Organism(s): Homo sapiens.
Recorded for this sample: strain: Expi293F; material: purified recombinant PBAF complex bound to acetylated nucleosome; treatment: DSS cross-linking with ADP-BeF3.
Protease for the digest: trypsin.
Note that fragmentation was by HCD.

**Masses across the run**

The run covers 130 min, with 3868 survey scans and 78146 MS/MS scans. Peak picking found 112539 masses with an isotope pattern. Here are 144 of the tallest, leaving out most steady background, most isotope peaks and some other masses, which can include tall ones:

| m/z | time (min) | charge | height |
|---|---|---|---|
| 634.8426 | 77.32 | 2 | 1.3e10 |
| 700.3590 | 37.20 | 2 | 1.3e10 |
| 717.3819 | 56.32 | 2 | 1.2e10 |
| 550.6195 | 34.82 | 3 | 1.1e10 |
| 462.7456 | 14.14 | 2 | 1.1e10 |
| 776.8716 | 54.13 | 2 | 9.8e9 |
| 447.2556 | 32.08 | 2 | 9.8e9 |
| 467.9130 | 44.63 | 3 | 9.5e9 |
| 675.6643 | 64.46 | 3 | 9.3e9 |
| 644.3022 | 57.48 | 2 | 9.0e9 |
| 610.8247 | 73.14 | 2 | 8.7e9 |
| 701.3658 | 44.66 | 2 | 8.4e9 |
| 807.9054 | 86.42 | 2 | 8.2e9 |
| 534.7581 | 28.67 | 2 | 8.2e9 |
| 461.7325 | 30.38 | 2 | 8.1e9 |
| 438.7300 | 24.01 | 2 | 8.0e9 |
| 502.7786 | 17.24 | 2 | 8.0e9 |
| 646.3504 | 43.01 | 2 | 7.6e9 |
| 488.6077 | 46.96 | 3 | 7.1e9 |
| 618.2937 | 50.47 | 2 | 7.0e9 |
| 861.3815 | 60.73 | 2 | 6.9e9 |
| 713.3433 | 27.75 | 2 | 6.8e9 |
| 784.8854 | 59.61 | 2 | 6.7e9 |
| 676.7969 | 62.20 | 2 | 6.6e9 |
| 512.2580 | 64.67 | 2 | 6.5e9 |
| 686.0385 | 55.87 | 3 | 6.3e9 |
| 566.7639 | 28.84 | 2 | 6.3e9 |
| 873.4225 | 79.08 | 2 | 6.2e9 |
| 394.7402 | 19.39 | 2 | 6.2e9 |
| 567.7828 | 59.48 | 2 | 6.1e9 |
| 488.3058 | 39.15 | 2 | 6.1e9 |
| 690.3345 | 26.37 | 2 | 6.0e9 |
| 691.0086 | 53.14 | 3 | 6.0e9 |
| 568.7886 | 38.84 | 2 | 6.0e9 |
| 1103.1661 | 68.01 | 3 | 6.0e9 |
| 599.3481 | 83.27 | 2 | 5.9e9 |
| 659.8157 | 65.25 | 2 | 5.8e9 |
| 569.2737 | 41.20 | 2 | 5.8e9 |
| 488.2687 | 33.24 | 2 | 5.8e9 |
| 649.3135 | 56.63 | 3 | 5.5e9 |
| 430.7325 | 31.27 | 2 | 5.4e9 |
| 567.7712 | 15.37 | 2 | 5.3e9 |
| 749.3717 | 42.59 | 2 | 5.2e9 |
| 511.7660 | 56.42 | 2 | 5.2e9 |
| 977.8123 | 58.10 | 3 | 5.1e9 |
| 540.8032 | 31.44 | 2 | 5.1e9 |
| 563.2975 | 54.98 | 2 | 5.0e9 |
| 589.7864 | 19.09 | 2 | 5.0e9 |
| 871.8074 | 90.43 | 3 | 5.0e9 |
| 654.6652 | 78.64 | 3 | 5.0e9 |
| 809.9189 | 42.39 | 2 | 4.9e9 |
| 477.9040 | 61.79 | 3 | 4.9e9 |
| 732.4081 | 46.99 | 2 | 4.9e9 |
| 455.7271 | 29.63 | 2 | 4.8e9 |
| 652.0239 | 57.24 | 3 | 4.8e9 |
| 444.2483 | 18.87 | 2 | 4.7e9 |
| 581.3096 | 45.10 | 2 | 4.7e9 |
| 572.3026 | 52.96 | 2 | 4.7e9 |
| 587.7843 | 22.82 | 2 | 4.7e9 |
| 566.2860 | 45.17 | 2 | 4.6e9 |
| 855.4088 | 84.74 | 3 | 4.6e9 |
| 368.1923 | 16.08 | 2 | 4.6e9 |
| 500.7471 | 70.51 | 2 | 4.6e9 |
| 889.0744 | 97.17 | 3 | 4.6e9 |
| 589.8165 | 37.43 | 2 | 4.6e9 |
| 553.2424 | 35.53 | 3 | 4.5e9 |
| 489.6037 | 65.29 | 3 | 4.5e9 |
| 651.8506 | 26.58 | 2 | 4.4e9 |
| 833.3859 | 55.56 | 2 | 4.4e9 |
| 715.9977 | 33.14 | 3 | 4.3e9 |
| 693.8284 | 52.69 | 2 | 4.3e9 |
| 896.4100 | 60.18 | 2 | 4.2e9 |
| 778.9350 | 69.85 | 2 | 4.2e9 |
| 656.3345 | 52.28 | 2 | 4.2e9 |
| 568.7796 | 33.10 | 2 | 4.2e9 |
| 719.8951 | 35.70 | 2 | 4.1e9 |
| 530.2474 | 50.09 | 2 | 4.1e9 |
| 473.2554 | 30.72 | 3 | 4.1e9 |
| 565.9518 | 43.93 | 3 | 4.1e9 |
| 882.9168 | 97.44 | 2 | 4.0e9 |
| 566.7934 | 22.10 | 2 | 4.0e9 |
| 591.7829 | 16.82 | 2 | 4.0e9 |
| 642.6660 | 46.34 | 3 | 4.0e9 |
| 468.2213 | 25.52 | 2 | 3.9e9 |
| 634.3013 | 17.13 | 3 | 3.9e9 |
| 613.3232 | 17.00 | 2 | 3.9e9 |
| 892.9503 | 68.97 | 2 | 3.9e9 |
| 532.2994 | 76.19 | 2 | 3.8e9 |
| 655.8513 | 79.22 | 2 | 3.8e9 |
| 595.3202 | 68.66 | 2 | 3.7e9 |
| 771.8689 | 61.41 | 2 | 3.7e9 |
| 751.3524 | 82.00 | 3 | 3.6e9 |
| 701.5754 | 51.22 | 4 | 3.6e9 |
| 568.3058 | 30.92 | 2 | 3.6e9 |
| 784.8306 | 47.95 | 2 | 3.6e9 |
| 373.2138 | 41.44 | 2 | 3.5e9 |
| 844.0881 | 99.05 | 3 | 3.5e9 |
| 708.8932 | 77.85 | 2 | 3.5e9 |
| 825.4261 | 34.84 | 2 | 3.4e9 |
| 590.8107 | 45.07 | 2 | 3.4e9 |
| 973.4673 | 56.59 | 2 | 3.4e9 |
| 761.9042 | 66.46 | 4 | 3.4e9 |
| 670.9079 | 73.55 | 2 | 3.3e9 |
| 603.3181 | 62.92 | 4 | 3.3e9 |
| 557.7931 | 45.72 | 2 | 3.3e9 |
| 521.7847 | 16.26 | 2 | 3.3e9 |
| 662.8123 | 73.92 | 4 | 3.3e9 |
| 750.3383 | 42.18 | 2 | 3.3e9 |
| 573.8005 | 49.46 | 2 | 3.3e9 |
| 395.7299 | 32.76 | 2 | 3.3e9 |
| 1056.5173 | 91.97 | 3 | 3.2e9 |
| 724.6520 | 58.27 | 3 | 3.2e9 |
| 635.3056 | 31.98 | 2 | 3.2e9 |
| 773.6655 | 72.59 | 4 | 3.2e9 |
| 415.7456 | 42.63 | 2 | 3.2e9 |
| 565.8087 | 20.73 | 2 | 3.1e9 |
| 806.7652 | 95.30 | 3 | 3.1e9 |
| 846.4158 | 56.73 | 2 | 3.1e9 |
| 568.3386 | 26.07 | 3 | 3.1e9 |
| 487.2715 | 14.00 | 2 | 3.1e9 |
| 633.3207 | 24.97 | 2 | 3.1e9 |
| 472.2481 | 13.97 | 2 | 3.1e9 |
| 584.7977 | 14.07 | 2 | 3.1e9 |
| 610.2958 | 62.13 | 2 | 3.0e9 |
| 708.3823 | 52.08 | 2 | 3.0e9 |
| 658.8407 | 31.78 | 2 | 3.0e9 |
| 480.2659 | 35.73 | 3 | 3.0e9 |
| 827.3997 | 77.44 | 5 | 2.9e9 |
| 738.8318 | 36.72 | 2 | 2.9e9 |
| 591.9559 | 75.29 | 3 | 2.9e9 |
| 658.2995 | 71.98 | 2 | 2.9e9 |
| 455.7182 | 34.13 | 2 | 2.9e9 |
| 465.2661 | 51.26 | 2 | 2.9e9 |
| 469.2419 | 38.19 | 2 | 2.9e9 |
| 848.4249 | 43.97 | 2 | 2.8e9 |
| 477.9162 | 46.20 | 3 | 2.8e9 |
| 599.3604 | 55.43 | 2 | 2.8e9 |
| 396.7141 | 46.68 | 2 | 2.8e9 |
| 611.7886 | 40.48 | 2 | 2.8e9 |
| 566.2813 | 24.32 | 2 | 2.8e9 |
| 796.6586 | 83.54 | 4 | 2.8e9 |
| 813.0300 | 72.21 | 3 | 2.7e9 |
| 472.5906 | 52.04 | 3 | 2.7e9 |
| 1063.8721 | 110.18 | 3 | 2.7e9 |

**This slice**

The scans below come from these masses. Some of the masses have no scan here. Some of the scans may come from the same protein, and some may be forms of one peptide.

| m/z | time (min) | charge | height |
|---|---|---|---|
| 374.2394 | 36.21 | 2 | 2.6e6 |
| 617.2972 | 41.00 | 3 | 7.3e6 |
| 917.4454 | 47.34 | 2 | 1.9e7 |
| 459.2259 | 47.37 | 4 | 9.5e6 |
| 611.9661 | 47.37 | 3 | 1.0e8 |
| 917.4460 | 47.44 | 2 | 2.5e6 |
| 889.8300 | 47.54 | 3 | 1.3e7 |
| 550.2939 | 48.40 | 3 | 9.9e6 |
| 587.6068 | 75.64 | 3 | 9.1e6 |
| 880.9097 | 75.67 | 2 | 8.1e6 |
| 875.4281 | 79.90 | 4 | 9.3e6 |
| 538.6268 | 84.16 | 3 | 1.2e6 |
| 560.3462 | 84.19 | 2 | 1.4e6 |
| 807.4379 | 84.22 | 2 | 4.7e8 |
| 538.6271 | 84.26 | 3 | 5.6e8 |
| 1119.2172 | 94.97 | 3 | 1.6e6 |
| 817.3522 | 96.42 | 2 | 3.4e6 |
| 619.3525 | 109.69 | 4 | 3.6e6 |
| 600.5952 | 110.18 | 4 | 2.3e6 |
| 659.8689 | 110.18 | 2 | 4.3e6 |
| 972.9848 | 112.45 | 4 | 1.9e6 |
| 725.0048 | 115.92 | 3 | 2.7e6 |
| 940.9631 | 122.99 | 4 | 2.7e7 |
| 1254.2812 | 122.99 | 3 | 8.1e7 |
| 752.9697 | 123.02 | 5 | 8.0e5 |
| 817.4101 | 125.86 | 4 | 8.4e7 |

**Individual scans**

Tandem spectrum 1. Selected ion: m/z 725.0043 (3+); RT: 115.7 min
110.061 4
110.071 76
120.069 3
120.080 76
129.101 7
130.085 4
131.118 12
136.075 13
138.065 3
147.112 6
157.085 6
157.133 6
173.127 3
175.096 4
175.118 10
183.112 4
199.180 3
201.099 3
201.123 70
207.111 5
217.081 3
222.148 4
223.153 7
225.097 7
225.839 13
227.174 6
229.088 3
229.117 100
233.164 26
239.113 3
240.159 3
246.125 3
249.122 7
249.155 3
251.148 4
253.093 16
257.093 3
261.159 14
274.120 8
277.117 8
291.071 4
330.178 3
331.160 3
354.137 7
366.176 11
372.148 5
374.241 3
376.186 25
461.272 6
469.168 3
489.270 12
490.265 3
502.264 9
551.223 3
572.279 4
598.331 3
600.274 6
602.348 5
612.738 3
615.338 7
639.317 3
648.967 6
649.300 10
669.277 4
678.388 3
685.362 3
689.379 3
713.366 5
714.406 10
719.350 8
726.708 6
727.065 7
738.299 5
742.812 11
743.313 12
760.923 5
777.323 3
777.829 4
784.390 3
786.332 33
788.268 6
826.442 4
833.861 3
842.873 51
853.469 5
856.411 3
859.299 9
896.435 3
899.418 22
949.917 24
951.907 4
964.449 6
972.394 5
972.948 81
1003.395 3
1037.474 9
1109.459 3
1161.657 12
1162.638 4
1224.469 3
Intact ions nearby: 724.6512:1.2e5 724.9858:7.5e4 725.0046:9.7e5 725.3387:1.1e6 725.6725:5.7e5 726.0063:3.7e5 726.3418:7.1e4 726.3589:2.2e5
Putative peptide: VEFILSFIDHIAGDEDHTD (confident)
Fragment assignments: y3 (372.148), y7 (788.268), y8 (859.299), y9 (972.394), y10 (1109.459), y11 (1224.469), y11²⁺ (612.738), y12²⁺ (669.277), y13²⁺ (742.812), y14²⁺ (786.332), y15²⁺ (842.873), y16²⁺ (899.418), y17²⁺ (972.948), y17³⁺ (648.967), y18²⁺ (1037.474), b2 (229.117), b3 (376.186), b4 (489.270), b5 (602.348), b6 (689.379), y2-H2O (217.081), y3-H2O (354.137), y4-H2O (469.168), y14-H2O²⁺ (777.323), y15-H2O²⁺ (833.861), a2 (201.123), a4 (461.272), internal IL-CO (199.180), internal HI-CO (223.153), internal DH-CO (225.097), internal IL (227.174), internal FI-CO (233.164), internal HT (239.113), internal EF-CO (249.122), internal HI (251.148), internal DH (253.093), internal FI (261.159), internal EF (277.117), internal IDH (366.176), internal FIL (374.241), imm H (110.071), imm F (120.080), y17³⁺ M+1 (649.300), y13²⁺ M+1 (743.313), y14-H2O²⁺ M+1 (777.829)

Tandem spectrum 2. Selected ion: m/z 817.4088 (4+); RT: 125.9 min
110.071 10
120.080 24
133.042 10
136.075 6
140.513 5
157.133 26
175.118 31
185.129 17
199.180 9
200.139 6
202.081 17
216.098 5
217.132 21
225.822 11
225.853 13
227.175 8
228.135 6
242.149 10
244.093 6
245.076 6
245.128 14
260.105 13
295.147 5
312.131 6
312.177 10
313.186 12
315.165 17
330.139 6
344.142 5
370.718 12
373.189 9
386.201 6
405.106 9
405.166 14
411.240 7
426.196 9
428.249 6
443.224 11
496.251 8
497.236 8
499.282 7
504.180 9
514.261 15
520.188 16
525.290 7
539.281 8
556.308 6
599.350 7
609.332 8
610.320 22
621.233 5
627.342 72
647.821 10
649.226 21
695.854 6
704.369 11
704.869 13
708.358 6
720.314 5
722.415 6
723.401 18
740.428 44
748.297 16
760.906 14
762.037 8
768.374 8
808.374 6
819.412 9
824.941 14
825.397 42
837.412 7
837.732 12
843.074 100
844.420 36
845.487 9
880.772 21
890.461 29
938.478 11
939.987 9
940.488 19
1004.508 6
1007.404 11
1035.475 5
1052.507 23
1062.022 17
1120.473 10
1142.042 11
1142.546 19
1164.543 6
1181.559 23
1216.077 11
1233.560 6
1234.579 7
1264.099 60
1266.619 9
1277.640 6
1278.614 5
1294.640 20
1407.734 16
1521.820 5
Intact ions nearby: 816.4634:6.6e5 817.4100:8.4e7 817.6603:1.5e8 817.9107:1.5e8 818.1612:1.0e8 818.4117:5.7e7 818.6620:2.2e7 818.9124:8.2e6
Putative peptide: ALQSNIIPFC(cam)DEVMQLLLENLGNENVHR (confident)
Fragment assignments: y1 (175.118), y2 (312.177), y3 (411.240), y4 (525.290), y6 (768.374), y7 (825.397), y8 (938.478), y9 (1052.507), y10 (1181.559), y11 (1294.640), y11²⁺ (647.821), y12 (1407.734), y12²⁺ (704.369), y13²⁺ (760.906), y14²⁺ (824.941), y15²⁺ (890.461), y16²⁺ (939.987), y17²⁺ (1004.508), y18²⁺ (1062.022), y18³⁺ (708.358), y19²⁺ (1142.042), y21²⁺ (1264.099), y21³⁺ (843.074), y22³⁺ (880.772), b2 (185.129), b3 (313.186), b5 (514.261), b6 (627.342), b7 (740.428), y2-NH3 (295.147), y7-NH3 (808.374), y10-NH3 (1164.543), y11-NH3 (1277.640), y12-NH3²⁺ (695.854), b5-H2O (496.251), b5-NH3 (497.236), b6-H2O (609.332), b6-NH3 (610.320), b7-H2O (722.415), b7-NH3 (723.401), a2 (157.133), a6 (599.350), internal II-CO (199.180), internal NI-CO (200.139), internal SN (202.081), internal QS (216.098), internal PF-CO (217.132), internal II (227.175), internal NI (228.135), internal LQ (242.149), internal EN (244.093), internal DE (245.076), internal PF (245.128), internal MQ (260.105), internal QSN-H2O (312.131), internal SNI (315.165), internal QSN (330.139), internal DEV (344.142), internal MQL (373.189), internal C(cam)DE (405.106), internal SNII (428.249), internal LQSN (443.224), internal PFC(cam)D (520.188), internal PFC(cam)DE (649.226), internal PFC(cam)DEV (748.297), imm H (110.071), imm F (120.080), imm C(cam) (133.042), y12²⁺ M+1 (704.869), y16²⁺ M+1 (940.488), y19²⁺ M+1 (1142.546)

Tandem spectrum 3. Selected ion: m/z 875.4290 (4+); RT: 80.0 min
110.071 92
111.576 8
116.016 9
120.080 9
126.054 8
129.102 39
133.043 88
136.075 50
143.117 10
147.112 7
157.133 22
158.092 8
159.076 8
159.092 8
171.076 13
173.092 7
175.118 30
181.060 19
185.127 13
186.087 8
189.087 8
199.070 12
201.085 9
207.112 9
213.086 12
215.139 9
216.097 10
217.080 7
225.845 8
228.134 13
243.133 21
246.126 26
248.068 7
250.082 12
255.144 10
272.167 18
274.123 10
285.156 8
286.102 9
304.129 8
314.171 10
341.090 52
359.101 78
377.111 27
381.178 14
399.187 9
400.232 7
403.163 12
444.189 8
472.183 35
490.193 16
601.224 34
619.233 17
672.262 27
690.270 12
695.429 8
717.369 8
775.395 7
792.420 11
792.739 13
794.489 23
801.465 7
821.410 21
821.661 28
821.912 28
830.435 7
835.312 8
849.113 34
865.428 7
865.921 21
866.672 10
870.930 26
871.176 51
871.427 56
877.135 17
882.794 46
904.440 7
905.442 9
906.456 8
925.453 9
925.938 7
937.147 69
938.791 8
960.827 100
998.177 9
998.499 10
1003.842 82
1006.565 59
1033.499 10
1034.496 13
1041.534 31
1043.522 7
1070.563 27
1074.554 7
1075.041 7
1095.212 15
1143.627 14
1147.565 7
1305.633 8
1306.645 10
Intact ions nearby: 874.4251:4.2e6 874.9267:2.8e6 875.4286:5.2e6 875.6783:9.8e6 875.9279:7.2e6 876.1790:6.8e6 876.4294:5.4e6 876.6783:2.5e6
Putative peptide: ESC(cam)LEAYTGIVQGLKGDQENVHPDVM(ox)LVQPR (confident)
Fragment assignments: y1 (175.118), y2 (272.167), y3 (400.232), y9 (1070.563), y13²⁺ (775.395), y16²⁺ (925.453), y19²⁺ (1074.554), y21³⁺ (792.420), y23³⁺ (849.113), y24³⁺ (882.794), y25³⁺ (937.147), y26³⁺ (960.827), y27³⁺ (1003.842), y28³⁺ (1041.534), y29⁴⁺ (821.410), b2 (217.080), b3 (377.111), b4 (490.193), b5 (619.233), b6 (690.270), y1-NH3 (158.092), y2-NH3 (255.144), y7-CH4SO (794.489), y9-CH4SO (1006.565), y10-CH4SO (1143.627), b2-H2O (199.070), b3-H2O (359.101), b4-H2O (472.183), b5-H2O (601.224), b6-H2O (672.262), a2 (189.087), precursor-H2O⁴⁺ (870.930), precursor-NH3⁴⁺ (871.176), internal TG (159.076), internal EA-CO (173.092), internal QG (186.087), internal EA (201.085), internal PD (213.086), internal LE-CO (215.139), internal VQ (228.134), internal LE (243.133), internal C(cam)L-CO (246.126), internal SC(cam) (248.068), internal C(cam)L (274.123), internal VQG (285.156), internal LEA (314.171), internal C(cam)LE (403.163), imm H (110.071), imm C(cam) (133.043), imm Y (136.075), y29⁴⁺ M+1 (821.661), y29⁴⁺ M+2 (821.912), precursor-NH3⁴⁺ M+1 (871.427)

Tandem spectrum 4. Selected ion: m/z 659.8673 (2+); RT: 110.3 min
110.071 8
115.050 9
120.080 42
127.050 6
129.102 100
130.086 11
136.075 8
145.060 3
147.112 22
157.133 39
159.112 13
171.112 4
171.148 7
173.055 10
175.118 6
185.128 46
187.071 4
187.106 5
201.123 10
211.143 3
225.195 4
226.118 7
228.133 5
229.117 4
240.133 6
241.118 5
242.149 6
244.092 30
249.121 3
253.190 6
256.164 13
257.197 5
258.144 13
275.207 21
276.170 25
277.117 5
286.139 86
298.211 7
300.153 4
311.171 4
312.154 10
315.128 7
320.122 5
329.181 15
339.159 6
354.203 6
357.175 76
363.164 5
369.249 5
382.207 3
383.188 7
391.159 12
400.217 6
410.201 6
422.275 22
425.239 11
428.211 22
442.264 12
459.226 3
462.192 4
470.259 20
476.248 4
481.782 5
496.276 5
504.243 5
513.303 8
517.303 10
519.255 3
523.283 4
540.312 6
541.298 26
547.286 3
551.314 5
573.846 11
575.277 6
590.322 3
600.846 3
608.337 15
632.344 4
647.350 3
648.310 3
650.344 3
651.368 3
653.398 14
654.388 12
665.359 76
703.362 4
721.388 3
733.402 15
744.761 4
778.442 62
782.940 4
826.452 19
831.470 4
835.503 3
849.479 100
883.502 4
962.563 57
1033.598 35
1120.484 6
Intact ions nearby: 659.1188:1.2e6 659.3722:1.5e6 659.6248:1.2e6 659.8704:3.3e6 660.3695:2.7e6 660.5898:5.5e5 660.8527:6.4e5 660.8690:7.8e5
Putative peptide: GDIALAIGGEFKK (confident)
Fragment assignments: y1 (147.112), y2 (275.207), y3 (422.275), y4 (551.314), y5 (608.337), y6 (665.359), y7 (778.442), y8 (849.479), y8²⁺ (425.239), y9 (962.563), y9²⁺ (481.782), y10 (1033.598), y10²⁺ (517.303), y11²⁺ (573.846), b2 (173.055), b3 (286.139), b4 (357.175), b5 (470.259), b6 (541.298), y1-H2O (129.102), y1-NH3 (130.086), y2-H2O (257.197), y5-H2O (590.322), y6-H2O (647.350), y8-H2O (831.470), b6-H2O (523.283), a2 (145.060), a3 (258.144), a4 (329.181), a5 (442.264), a6 (513.303), internal GG (115.050), internal IA-CO (157.133), internal IG (171.112), internal IA (185.128), internal GE (187.071), internal DI-CO (201.123), internal IGG (228.133), internal DI (229.117), internal AIG (242.149), internal GGE (244.092), internal EF-CO (249.121), internal ALA (256.164), internal FK (276.170), internal EF (277.117), internal IAL (298.211), internal DIA (300.153), internal IALA (369.249), internal GGEF (391.159), imm F (120.080)

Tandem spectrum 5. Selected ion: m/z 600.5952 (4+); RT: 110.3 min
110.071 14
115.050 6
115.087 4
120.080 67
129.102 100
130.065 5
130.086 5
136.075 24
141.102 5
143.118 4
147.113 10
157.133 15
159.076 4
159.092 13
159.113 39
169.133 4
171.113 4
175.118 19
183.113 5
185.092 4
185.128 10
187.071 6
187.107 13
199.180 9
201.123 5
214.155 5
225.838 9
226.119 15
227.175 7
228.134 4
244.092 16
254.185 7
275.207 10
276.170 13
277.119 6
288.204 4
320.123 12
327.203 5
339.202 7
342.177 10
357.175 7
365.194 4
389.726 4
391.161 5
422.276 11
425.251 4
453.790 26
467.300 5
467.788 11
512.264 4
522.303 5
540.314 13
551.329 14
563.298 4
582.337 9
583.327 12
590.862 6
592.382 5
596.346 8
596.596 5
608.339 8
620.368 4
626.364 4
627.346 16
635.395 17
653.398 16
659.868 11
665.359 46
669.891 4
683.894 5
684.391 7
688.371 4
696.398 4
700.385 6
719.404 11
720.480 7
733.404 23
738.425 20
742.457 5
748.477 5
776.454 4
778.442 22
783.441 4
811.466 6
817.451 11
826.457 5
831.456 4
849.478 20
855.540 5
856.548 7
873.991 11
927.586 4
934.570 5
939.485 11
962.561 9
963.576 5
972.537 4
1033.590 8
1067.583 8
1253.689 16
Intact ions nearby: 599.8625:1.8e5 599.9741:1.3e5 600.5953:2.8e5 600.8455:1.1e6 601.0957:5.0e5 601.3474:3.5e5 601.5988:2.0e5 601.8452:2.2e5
Against scan 4, this peptide measures about 1080.63 Da heavier. The two peak together, so the shorter may have broken off the longer in the ion source. The peaks in common include that scan's y2, y3, y5, y6, y7, y8, y9 and y10. Moved by the same mass: scan 4's b2 to 1253.689 (b12 here).
Putative peptide: SVKPQILS(-h2o)VFGDIALAIGGEFKK (fairly confident)
Fragment assignments: y1 (147.113), y2 (275.207), y3 (422.276), y5 (608.339), y6 (665.359), y7 (778.442), y7²⁺ (389.726), y8 (849.478), y9 (962.561), y10 (1033.590), y13²⁺ (659.868), y14²⁺ (733.404), y16²⁺ (817.451), y17²⁺ (873.991), y21³⁺ (738.425), b2 (187.107), b5 (540.314), b6 (653.398), b6²⁺ (327.203), b9 (934.570), b9²⁺ (467.788), b12 (1253.689), b12²⁺ (627.346), b13²⁺ (683.894), b14²⁺ (719.404), b16²⁺ (811.466), y1-H2O (129.102), y1-NH3 (130.086), b6-H2O (635.395), b7-H2O (748.477), a2 (159.113), precursor-NH3⁴⁺ (596.346), internal GG (115.050), internal IG-CO (143.118), internal IA-CO (157.133), internal GE-CO (159.076), internal IG (171.113), internal LS(-h2o) (183.113), internal IA (185.128), internal GE (187.071), internal IL-CO (199.180), internal PQ (226.119), internal IL (227.175), internal IGG (228.134), internal GGE (244.092), internal FK (276.170), internal EF (277.119), internal FGD (320.123), internal PQI (339.202), internal GDIA (357.175), internal GGEF (391.161), internal KPQI (467.300), imm F (120.080), precursor-NH3⁴⁺ M+1 (596.596), b13²⁺ M+1 (684.391)

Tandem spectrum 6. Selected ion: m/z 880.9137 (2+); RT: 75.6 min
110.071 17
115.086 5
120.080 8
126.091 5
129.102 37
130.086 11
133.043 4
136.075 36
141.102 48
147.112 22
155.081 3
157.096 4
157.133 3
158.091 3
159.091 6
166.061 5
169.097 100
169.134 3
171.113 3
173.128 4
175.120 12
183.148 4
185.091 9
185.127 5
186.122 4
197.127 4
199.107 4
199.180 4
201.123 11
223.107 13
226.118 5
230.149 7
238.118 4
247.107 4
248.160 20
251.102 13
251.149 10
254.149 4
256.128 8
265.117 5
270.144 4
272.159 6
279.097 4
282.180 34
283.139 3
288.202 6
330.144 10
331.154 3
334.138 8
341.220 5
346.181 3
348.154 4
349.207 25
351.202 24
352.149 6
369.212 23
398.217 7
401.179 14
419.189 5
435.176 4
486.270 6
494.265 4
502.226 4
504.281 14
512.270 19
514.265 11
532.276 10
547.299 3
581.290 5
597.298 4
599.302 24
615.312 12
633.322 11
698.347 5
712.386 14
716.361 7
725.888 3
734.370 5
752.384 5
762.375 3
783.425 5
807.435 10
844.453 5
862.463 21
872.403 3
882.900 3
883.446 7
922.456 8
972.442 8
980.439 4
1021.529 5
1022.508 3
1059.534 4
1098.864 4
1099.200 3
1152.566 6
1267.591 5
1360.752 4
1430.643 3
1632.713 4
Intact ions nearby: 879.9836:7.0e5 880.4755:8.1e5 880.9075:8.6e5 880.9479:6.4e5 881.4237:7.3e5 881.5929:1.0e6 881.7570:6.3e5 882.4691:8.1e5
Putative peptide: KSDYDMVDYLNELR (fairly confident)
Fragment assignments: y1 (175.120), y2 (288.202), y6 (807.435), y7 (922.456), y8 (1021.529), y9 (1152.566), y10 (1267.591), y11 (1430.643), y13 (1632.713), y1-NH3 (158.091), y4-NH3 (514.265), b2-NH3 (199.107), precursor-NH3²⁺ (872.403), imm Y (136.075)

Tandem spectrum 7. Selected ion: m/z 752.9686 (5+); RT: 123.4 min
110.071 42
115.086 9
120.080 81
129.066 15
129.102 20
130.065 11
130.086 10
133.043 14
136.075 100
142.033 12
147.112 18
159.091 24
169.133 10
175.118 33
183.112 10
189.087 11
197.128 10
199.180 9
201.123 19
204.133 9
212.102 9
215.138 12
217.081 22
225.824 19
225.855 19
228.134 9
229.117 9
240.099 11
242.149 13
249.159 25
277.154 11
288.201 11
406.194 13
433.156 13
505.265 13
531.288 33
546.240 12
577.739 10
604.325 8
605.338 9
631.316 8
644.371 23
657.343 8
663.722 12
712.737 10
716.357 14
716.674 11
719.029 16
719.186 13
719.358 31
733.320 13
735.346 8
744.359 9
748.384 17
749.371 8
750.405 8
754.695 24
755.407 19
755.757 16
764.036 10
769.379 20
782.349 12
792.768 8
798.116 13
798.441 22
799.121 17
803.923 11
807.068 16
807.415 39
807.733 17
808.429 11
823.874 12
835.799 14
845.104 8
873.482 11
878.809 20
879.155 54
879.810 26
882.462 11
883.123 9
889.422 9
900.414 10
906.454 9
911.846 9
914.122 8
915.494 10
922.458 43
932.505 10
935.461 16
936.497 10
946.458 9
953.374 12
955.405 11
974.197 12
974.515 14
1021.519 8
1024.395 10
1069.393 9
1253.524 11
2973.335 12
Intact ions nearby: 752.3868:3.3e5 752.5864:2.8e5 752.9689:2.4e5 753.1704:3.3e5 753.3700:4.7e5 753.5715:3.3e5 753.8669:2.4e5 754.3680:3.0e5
Against scan 6, the neutral mass is about 1999.99 Da heavier. The peaks in common include that scan's y1, y2, y7 and y8.
Putative peptide: YLEVVLNTLQQASQAQVDKSDYDMVDYLNELR (fairly confident)
Fragment assignments: y1 (175.118), y2 (288.201), y4 (531.288), y5 (644.371), y7 (922.458), y8 (1021.519), b2 (277.154), b3 (406.194), b4 (505.265), b5 (604.325), b8 (932.505), b8-NH3 (915.494), a2 (249.159), precursor-H2O⁵⁺ (749.371), imm Y (136.075)

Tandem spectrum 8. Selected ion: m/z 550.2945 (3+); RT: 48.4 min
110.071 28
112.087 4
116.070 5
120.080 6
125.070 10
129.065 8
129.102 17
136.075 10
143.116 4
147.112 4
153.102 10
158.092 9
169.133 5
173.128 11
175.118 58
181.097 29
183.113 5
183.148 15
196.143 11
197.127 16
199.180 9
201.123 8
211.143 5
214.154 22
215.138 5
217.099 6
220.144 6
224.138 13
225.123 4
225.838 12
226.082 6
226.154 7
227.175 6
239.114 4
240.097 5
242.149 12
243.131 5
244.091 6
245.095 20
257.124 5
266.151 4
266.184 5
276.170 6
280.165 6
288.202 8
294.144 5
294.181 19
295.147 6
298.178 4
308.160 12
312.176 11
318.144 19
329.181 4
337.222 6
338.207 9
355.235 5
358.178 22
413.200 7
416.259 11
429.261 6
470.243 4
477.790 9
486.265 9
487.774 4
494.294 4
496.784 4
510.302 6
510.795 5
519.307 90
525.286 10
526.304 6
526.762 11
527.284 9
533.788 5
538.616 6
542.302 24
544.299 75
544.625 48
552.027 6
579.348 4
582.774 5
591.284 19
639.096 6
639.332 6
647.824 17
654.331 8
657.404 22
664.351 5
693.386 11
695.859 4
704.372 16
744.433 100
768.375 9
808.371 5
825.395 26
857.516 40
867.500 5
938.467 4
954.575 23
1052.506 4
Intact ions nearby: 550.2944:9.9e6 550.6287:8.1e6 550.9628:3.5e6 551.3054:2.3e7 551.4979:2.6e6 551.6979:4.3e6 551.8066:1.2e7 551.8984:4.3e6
Relative to scan 2, the neutral mass is about 1617.74 Da lighter. The peaks in common include scan 2's y2, y4, y6, y7, y8, y9, y11²⁺ and y12²⁺.
Putative peptide: QLLLENLGNENVHR (confident)
Fragment assignments: y1 (175.118), y2 (312.176), y4 (525.286), y5 (654.331), y6 (768.375), y7 (825.395), y7²⁺ (413.200), y8 (938.467), y9 (1052.506), y9²⁺ (526.762), y10²⁺ (591.284), y11²⁺ (647.824), y12²⁺ (704.372), b2 (242.149), b3 (355.235), y1-NH3 (158.092), y2-NH3 (295.147), y7-NH3 (808.371), y10-NH3²⁺ (582.774), y12-NH3²⁺ (695.859), b2-H2O (224.138), b2-NH3 (225.123), b3-H2O (337.222), b3-NH3 (338.207), b5-H2O (579.348), b6-H2O (693.386), a2 (214.154), precursor-H2O³⁺ (544.299), precursor-NH3³⁺ (544.625), imm H (110.071), imm R-NH3 (112.087)

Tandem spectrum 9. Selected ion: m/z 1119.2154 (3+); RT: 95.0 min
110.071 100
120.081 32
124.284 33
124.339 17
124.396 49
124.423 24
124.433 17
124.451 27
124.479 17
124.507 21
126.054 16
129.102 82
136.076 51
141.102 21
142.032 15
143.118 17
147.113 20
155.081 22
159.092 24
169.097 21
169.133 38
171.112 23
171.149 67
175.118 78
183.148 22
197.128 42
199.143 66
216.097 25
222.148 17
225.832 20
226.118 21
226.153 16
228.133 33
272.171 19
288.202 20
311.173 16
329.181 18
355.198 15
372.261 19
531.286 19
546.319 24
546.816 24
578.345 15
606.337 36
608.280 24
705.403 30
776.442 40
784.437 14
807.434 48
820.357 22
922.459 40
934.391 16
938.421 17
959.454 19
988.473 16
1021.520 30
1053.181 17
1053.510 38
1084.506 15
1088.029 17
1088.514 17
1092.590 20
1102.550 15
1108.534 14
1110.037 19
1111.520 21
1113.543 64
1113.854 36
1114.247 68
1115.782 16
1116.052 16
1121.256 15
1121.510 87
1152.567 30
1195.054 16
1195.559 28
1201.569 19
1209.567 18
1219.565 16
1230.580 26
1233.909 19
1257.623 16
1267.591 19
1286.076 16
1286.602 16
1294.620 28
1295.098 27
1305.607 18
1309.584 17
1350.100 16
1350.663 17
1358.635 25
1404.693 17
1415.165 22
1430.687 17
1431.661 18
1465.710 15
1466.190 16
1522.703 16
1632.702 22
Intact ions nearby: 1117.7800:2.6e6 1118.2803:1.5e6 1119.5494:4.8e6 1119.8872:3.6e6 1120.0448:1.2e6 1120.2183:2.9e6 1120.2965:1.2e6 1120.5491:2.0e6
Against scan 7, this peptide measures about 405.18 Da lighter. Shared peaks include that scan's y1, y2, y4, y7 and y8. Shifted by that mass: scan 7's b5 to 199.143 (b2 here).
Putative peptide: VVLNTLQQASQAQVDKSDYDMVDYLNELR (confident)
Fragment assignments: y1 (175.118), y2 (288.202), y4 (531.286), y6 (807.434), y7 (922.459), y8 (1021.520), y9 (1152.567), y10 (1267.591), y11 (1430.687), y13 (1632.702), y15²⁺ (938.421), y20²⁺ (1195.054), y21²⁺ (1230.580), y22²⁺ (1294.620), y23²⁺ (1358.635), y24²⁺ (1415.165), y25²⁺ (1465.710), y26²⁺ (1522.703), b2 (199.143), b20²⁺ (1102.550), y22-NH3²⁺ (1286.076), y23-NH3²⁺ (1350.100), b25-NH3²⁺ (1404.693), a2 (171.149), precursor-NH3³⁺ (1113.543), internal LNT-H2O (311.173), internal LNT (329.181), imm Y (136.076), y20²⁺ M+1 (1195.559)

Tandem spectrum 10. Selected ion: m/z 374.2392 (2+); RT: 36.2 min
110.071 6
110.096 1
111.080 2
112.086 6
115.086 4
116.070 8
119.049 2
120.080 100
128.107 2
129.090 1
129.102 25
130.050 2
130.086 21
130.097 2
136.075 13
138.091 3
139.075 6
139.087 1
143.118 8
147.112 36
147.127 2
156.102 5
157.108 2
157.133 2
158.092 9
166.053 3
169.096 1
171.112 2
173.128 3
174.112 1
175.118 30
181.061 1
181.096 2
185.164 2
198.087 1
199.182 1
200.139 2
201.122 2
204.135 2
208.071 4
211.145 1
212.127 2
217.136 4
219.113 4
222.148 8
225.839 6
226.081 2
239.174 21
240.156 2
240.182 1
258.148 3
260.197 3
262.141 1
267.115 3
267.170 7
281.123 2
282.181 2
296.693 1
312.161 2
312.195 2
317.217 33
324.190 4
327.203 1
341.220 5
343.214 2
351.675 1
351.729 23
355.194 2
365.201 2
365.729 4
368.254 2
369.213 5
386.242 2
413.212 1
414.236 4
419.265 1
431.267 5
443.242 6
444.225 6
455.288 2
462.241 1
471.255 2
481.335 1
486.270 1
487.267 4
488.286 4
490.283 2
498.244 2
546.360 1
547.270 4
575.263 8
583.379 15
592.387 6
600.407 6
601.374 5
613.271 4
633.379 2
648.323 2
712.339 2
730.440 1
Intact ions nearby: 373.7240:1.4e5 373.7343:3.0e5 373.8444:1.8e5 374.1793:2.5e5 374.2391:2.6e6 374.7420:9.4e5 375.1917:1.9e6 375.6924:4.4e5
Putative peptide: FLGIGLK (fairly confident)
Fragment assignments: y1 (147.112), y2 (260.197), y3 (317.217), y6 (600.407), b4 (431.267), b5 (488.286), b6 (601.374), y1-H2O (129.102), y1-NH3 (130.086), y6-NH3 (583.379), precursor-NH3²⁺ (365.729), internal LGIG (341.220), imm F (120.080)

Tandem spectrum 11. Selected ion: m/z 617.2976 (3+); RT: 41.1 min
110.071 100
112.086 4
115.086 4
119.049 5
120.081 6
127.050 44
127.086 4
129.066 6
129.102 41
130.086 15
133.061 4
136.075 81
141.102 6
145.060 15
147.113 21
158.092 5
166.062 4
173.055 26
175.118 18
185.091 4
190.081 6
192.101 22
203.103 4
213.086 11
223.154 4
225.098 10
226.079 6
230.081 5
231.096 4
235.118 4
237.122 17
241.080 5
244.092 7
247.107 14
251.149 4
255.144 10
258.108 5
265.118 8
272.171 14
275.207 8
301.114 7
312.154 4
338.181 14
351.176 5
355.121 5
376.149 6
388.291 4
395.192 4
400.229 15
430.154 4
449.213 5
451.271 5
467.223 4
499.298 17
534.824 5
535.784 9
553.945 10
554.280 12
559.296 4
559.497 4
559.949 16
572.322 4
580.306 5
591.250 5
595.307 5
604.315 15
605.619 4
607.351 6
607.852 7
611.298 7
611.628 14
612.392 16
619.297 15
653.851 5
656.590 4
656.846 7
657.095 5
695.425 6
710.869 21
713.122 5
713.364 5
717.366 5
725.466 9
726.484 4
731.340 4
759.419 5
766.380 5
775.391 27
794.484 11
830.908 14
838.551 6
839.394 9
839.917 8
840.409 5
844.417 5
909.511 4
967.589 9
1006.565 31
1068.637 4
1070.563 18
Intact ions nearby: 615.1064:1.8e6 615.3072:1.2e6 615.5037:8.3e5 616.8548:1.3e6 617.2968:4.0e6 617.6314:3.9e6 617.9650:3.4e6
Compared with scan 3, the neutral mass is about 1648.82 Da lighter. The peaks in common include that scan's y1, y2, y3, y9 and y13²⁺.
Putative peptide: GDQENVHPDVM(ox)LVQPR (confident)
Fragment assignments: y1 (175.118), y2 (272.171), y3 (400.229), y4 (499.298), y6 (759.419), y9 (1070.563), y9²⁺ (535.784), y10²⁺ (604.315), y11²⁺ (653.851), y12²⁺ (710.869), y13²⁺ (775.391), y14³⁺ (559.949), b2 (173.055), b3 (301.114), b4 (430.154), y1-NH3 (158.092), y2-NH3 (255.144), y7-CH4SO (794.484), y8-CH4SO (909.511), y9-CH4SO (1006.565), y10-H2O²⁺ (595.307), y13-H2O²⁺ (766.380), y14-NH3²⁺ (830.908), a2 (145.060), precursor-H2O³⁺ (611.298), precursor-NH3³⁺ (611.628), internal PDV (312.154), internal NVH (351.176), internal VHPD (449.213), imm H (110.071), imm R-NH3 (112.086)

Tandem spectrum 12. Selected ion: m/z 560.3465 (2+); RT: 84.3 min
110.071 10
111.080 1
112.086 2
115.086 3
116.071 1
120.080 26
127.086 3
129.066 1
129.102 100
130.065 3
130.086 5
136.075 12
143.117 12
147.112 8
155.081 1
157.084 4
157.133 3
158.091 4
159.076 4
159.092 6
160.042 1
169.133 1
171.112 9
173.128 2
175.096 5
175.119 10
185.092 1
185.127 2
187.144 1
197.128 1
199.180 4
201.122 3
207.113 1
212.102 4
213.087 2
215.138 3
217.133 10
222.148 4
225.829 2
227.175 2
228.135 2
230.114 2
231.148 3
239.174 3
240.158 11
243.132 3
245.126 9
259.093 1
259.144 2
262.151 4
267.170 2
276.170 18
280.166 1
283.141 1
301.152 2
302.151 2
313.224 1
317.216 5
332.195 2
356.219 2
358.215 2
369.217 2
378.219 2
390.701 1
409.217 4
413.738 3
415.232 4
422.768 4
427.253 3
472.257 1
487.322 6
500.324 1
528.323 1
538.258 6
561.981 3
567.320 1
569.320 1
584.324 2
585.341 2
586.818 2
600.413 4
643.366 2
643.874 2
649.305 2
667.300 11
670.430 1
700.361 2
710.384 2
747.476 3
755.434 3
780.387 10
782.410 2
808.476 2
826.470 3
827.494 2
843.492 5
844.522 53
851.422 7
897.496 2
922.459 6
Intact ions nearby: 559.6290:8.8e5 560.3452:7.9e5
Relative to scan 10, this peptide measures about 372.21 Da heavier. The peaks in common include that scan's y1, y3 and y6.
Putative peptide: FKPFLGIGLK (confident)
Fragment assignments: y1 (147.112), y3 (317.216), y5 (487.322), y6 (600.413), y7 (747.476), y8 (844.522), y8²⁺ (422.768), b2 (276.170), y1-H2O (129.102), y1-NH3 (130.086), y8-NH3 (827.494), b2-NH3 (259.144), internal GIG (228.135), internal PFLG (415.232), internal PFLGIG (585.341), imm F (120.080)

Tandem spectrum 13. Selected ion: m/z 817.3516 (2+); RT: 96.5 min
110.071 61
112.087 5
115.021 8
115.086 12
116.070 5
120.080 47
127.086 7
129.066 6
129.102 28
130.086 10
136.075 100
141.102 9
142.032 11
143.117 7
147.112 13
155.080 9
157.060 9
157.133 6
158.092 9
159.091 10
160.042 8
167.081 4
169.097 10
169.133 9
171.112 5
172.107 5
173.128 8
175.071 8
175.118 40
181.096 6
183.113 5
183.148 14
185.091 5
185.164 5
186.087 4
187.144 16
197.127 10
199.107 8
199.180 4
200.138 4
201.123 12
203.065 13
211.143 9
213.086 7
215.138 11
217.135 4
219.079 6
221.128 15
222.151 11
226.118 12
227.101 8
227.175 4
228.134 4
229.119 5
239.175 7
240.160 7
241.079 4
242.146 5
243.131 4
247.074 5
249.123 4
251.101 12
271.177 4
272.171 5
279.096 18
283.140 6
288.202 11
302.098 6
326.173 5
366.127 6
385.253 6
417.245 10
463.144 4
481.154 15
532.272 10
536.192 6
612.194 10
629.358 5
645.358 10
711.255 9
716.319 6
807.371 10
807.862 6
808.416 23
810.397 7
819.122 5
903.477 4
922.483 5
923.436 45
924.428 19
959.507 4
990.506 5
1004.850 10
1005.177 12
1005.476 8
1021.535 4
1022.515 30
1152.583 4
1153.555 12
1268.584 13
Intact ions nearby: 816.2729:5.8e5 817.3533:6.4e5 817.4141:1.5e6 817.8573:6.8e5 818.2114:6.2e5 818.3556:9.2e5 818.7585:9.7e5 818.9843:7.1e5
Putative peptide: SDYDMVDYLN(deam)ELR (confident)
Fragment assignments: y1 (175.118), y2 (288.202), y3 (417.245), y4 (532.272), y5 (645.358), y6 (808.416), y7 (923.436), y8 (1022.515), y9 (1153.555), y10 (1268.584), y11²⁺ (716.319), b2 (203.065), b3 (366.127), b4 (481.154), b5 (612.194), b6 (711.255), y1-NH3 (158.092), y2-NH3 (271.177), y8-NH3 (1005.476), b4-H2O (463.144), a2 (175.071), imm R-NH3 (112.087), imm Y (136.075)

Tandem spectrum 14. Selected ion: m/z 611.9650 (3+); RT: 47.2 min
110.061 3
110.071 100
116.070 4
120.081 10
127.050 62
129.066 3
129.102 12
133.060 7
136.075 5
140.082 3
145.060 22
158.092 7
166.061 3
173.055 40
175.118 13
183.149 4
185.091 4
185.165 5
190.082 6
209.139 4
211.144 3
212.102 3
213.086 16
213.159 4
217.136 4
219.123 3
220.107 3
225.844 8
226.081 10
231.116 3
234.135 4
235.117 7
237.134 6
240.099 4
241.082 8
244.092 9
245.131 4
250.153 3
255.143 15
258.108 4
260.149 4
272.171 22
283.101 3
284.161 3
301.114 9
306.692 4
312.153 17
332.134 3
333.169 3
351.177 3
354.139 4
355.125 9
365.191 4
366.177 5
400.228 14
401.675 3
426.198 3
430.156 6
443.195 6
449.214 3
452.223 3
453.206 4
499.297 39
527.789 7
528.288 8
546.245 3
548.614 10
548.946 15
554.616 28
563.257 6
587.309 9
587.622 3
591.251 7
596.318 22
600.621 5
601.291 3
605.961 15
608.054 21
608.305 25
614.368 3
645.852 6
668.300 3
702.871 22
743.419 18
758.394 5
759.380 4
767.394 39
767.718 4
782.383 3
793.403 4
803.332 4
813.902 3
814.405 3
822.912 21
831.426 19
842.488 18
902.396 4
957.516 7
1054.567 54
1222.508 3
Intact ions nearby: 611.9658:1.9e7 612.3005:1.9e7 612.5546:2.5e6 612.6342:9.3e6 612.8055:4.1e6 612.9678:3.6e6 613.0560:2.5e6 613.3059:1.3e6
Against scan 11, the neutral mass is about 16.00 Da lighter. Shared peaks include scan 11's b2, b3, b4, y1, y2, y3 and y4. Moved by the same mass, divided by the ion's charge: scan 11's y6 to 743.419, y9 to 1054.567, y9²⁺ to 527.789, y10²⁺ to 596.318, y11²⁺ to 645.852.
Putative peptide: GDQENVHPDVMLVQPR (confident)
Fragment assignments: y1 (175.118), y2 (272.171), y3 (400.228), y4 (499.297), y4²⁺ (250.153), y5²⁺ (306.692), y6 (743.419), y7 (842.488), y8 (957.516), y9 (1054.567), y9²⁺ (527.789), y10²⁺ (596.318), y11²⁺ (645.852), y12²⁺ (702.871), y13²⁺ (767.394), y14²⁺ (831.426), y14³⁺ (554.616), b2 (173.055), b3 (301.114), b4 (430.156), b10²⁺ (546.245), b11 (1222.508), b12²⁺ (668.300), y1-NH3 (158.092), y2-NH3 (255.143), y10-H2O²⁺ (587.309), y13-H2O²⁺ (758.394), y14-NH3²⁺ (822.912), b3-H2O (283.101), a2 (145.060), precursor-H2O³⁺ (605.961), internal PD-CO (185.091), internal LV-CO (185.165), internal VH-CO (209.139), internal PD (213.086), internal LV (213.159), internal ML-CO (217.136), internal VM (231.116), internal HP (235.117), internal VH (237.134), internal QE-H2O (240.099), internal DQ (244.092), internal ML (245.131), internal QE (258.108), internal PDV (312.153), internal NVH (351.177), internal PDVM (443.195), internal VHPD (449.214), imm H (110.071), y9²⁺ M+1 (528.288)

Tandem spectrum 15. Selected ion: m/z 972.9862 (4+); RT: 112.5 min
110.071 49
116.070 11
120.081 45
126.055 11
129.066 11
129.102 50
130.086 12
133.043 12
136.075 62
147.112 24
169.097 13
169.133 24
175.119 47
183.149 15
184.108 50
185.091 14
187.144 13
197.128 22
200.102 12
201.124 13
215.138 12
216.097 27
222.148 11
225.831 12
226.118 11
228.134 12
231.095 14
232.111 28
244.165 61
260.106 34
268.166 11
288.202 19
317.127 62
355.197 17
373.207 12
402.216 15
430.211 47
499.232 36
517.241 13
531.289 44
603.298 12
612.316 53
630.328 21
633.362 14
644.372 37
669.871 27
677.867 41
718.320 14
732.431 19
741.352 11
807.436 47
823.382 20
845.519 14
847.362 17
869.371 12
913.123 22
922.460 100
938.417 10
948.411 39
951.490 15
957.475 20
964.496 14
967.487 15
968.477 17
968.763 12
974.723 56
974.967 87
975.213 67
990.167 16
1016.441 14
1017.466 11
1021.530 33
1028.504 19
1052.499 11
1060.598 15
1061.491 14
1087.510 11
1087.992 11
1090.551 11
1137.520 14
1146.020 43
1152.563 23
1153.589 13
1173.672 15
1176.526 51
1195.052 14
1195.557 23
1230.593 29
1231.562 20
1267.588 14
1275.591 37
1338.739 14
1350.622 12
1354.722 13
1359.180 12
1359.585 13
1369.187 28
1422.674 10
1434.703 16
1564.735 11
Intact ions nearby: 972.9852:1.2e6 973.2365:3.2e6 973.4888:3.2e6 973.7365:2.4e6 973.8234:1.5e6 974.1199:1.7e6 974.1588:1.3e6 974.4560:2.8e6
Compared with scan 7, the neutral mass is about 128.11 Da heavier. Shared peaks include scan 7's y1, y2, y4, y5, y7 and y8. Moved by the same mass: that scan's b4 to 633.362 (b5 here), b5 to 732.431 (b6 here), b8 to 1060.598 (b9 here).
Putative peptide: KYLEVVLNTLQQASQAQVDKSDYDMVDYLNELR (confident)
Fragment assignments: y1 (175.119), y2 (288.202), y4 (531.289), y5 (644.372), y6 (807.436), y7 (922.460), y8 (1021.530), y9 (1152.563), y10 (1267.588), y15²⁺ (938.417), y18²⁺ (1087.510), y20²⁺ (1195.052), y21²⁺ (1230.593), b5 (633.362), b6 (732.431), b7 (845.519), b9 (1060.598), b10 (1173.672), b24²⁺ (1369.187), b24³⁺ (913.123), b25²⁺ (1434.703), precursor-H2O⁴⁺ (968.477), imm Y (136.075), y20²⁺ M+1 (1195.557)

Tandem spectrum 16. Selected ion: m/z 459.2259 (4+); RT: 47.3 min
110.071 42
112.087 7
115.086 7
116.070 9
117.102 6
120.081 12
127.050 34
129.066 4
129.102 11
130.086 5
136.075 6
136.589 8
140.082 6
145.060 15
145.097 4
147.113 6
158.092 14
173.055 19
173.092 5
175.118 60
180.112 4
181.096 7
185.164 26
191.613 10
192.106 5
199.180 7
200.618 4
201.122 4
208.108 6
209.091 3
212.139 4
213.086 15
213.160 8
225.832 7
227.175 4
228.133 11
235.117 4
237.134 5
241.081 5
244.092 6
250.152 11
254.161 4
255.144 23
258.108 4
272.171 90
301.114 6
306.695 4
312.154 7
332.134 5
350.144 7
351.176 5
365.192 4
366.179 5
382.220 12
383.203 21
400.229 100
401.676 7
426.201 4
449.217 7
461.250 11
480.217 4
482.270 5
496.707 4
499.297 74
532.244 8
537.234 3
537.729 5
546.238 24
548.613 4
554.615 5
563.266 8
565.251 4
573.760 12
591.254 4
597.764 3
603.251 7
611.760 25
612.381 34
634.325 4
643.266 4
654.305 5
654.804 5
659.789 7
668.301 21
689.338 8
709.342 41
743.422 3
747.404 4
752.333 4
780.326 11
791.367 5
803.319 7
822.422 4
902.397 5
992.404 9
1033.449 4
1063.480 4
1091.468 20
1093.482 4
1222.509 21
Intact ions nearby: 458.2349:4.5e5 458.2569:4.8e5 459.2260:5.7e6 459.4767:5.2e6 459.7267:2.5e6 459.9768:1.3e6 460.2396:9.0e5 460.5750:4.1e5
The same neutral mass as scan 14, at another charge and at about the same time. Recurring here: scan 14's y1, y2, y3, y4, y4²⁺, y5²⁺, y6 and y14³⁺.
Putative peptide: GDQENVHPDVMLVQPR (confident)
Fragment assignments: y1 (175.118), y2 (272.171), y2²⁺ (136.589), y3 (400.229), y3²⁺ (200.618), y4 (499.297), y4²⁺ (250.152), y5 (612.381), y5²⁺ (306.695), y6 (743.422), y14³⁺ (554.615), b2 (173.055), b3 (301.114), b6 (643.266), b7 (780.326), b9 (992.404), b9²⁺ (496.707), b10 (1091.468), b10²⁺ (546.238), b11 (1222.509), b11²⁺ (611.760), b12²⁺ (668.301), y1-NH3 (158.092), y2-H2O (254.161), y2-NH3 (255.144), y3-H2O (382.220), y3-NH3 (383.203), y3-NH3²⁺ (192.106), y4-NH3 (482.270), y14-H2O²⁺ (822.422), b10-H2O²⁺ (537.234), b10-NH3²⁺ (537.729), b11-NH3²⁺ (603.251), b12-NH3²⁺ (659.789), a2 (145.060), a7 (752.333), a10 (1063.480), internal LV-CO (185.164), internal PD (213.086), internal LV (213.160), internal VQ (228.133), internal HP (235.117), internal VH (237.134), internal DQ (244.092), internal QE (258.108), internal PDV (312.154), internal HPD (350.144), internal NVH (351.176), internal ENVH (480.217), imm H (110.071), imm R-NH3 (112.087)

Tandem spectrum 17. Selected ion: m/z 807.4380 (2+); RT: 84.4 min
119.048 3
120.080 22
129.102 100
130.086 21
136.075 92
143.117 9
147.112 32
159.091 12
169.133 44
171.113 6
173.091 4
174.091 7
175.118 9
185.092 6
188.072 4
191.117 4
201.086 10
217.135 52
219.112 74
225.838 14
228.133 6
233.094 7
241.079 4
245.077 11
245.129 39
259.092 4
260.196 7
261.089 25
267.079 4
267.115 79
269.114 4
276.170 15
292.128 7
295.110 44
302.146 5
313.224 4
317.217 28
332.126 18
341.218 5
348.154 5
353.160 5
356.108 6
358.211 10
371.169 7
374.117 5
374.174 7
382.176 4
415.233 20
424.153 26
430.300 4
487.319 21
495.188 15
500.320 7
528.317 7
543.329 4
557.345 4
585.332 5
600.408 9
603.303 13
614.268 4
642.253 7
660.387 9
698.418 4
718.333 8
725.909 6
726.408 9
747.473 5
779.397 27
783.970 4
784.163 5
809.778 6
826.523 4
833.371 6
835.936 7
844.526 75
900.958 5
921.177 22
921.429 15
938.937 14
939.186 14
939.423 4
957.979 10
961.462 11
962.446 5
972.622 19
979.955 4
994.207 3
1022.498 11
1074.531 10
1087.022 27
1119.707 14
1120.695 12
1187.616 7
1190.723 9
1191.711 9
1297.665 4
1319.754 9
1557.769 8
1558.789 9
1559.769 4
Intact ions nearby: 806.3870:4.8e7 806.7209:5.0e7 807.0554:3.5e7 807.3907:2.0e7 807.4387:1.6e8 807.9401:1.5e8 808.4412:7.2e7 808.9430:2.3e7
Relative to scan 12, the neutral mass is about 494.18 Da heavier. Recurring here: scan 12's y1, y3, y5, y6, y7 and y8.
Putative peptide: YMEAFKPFLGIGLK (confident)
Fragment assignments: y1 (147.112), y2 (260.196), y3 (317.217), y4 (430.300), y5 (487.319), y6 (600.408), y7 (747.473), y8 (844.526), y9 (972.622), y11 (1190.723), y12 (1319.754), y12²⁺ (660.387), y13²⁺ (725.909), b2 (295.110), b3 (424.153), b4 (495.188), b5 (642.253), b11 (1297.665), y1-H2O (129.102), y1-NH3 (130.086), a2 (267.115), internal GIG (228.133), internal MEA (332.126), internal LGIG (341.218), internal EAF (348.154), internal PFL (358.211), internal PFLG (415.233), internal PFLGI (528.317), imm F (120.080), imm Y (136.075), y13²⁺ M+1 (726.408)

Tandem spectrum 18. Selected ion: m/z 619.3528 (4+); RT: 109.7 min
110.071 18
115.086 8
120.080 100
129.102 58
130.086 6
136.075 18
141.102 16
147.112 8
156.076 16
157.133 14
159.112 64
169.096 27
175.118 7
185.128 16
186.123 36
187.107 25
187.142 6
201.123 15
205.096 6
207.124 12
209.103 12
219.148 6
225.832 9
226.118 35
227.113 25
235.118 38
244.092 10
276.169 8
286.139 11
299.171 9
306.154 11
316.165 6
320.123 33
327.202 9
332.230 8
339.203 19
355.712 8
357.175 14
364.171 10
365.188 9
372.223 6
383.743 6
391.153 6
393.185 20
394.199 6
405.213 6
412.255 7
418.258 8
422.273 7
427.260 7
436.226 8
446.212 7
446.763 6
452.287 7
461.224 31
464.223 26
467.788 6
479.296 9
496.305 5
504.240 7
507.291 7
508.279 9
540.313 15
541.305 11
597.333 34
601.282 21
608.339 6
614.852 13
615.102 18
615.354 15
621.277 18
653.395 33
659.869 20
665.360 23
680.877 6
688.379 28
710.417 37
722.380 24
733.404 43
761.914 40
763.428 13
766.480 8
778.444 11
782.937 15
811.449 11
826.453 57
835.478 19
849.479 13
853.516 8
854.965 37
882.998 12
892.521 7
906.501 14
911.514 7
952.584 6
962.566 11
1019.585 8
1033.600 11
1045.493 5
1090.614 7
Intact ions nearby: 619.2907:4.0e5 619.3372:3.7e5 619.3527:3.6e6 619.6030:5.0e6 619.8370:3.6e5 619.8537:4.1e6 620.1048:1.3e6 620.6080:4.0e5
Against scan 5, the neutral mass is about 75.03 Da heavier. Recurring here: scan 5's b2, b5, b6, b6²⁺ and y1. Shifted by that mass, divided by the ion's charge: that scan's y16²⁺ to 854.965, y17²⁺ to 911.514.
Putative peptide: SVKPQILSVFGDIALAIGGEFK(cam)K (leaning)
Fragment assignments: y1 (147.112), y2 (332.230), y3 (479.296), y4 (608.339), y5 (665.360), y6 (722.380), y8 (906.501), y9 (1019.585), y10 (1090.614), y12²⁺ (659.869), y13²⁺ (688.379), y14²⁺ (761.914), y14³⁺ (508.279), y15²⁺ (811.449), y15³⁺ (541.305), y16²⁺ (854.965), y17²⁺ (911.514), b2 (187.107), b4 (412.255), b5 (540.313), b6 (653.395), b6²⁺ (327.202), b7 (766.480), b7²⁺ (383.743), b8 (853.516), b8²⁺ (427.260), b9 (952.584), y1-H2O (129.102), y1-NH3 (130.086), b2-H2O (169.096), b8-H2O²⁺ (418.258), b9-H2O²⁺ (467.788), a2 (159.112), precursor-H2O⁴⁺ (614.852), precursor-NH3⁴⁺ (615.102), internal IA-CO (157.133), internal IA (185.128), internal LS (201.123), internal FG (205.096), internal PQ (226.118), internal GGE (244.092), internal GDI (286.139), internal AIGG (299.171), internal FGD (320.123), internal PQI (339.203), internal GDIA (357.175), internal PQIL (452.287), imm F (120.080), precursor-NH3⁴⁺ M+1 (615.354)

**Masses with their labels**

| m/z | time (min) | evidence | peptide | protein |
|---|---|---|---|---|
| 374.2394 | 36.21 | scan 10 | FLGIGLK | KPNB1 |
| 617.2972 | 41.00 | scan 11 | GDQENVHPDVM(ox)LVQPR | KPNB1 |
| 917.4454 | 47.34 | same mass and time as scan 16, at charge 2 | GDQENVHPDVMLVQPR | KPNB1 |
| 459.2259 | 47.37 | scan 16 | GDQENVHPDVMLVQPR | KPNB1 |
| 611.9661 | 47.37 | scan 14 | GDQENVHPDVMLVQPR | KPNB1 |
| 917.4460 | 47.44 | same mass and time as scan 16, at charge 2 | GDQENVHPDVMLVQPR | KPNB1 |
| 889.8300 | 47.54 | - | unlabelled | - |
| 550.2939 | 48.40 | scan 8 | QLLLENLGNENVHR | KPNB1 |
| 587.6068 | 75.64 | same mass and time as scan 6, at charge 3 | KSDYDMVDYLNELR | KPNB1 |
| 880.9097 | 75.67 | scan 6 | KSDYDMVDYLNELR | KPNB1 |
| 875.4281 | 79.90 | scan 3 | ESC(cam)LEAYTGIVQGLKGDQENVHPDVM(ox)LVQPR | KPNB1 |
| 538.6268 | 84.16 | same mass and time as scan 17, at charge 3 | YMEAFKPFLGIGLK | KPNB1 |
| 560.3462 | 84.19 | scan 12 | FKPFLGIGLK | KPNB1 |
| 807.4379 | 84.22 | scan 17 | YMEAFKPFLGIGLK | KPNB1 |
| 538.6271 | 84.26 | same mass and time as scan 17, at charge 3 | YMEAFKPFLGIGLK | KPNB1 |
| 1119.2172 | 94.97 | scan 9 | VVLNTLQQASQAQVDKSDYDMVDYLNELR | KPNB1 |
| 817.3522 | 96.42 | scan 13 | SDYDMVDYLN(deam)ELR | KPNB1 |
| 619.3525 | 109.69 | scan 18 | SVKPQILSVFGDIALAIGGEFK(cam)K (uncertain) | KPNB1, if the peptide is right |
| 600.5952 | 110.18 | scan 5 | SVKPQILS(-h2o)VFGDIALAIGGEFKK | KPNB1 |
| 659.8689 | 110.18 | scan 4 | GDIALAIGGEFKK | KPNB1 |
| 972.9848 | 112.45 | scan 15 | KYLEVVLNTLQQASQAQVDKSDYDMVDYLNELR | KPNB1 |
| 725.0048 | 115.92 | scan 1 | VEFILSFIDHIAGDEDHTD | KPNB1 |
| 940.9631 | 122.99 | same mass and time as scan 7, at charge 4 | YLEVVLNTLQQASQAQVDKSDYDMVDYLNELR | KPNB1 |
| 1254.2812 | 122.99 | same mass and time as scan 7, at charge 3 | YLEVVLNTLQQASQAQVDKSDYDMVDYLNELR | KPNB1 |
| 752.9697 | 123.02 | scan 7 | YLEVVLNTLQQASQAQVDKSDYDMVDYLNELR | KPNB1 |
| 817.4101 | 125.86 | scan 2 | ALQSNIIPFC(cam)DEVMQLLLENLGNENVHR | KPNB1 |

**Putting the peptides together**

- Scans 1, 2, 3, 4, 5, 6, 7, 8, 9, 10, 11, 12, 13, 14, 15, 16 and 17: 15 peptides of Importin subunit beta-1 (KPNB1, Q14974). These scans cover residues 646-659 and 680-812 of its 876 residues. Scan 18 may belong here too.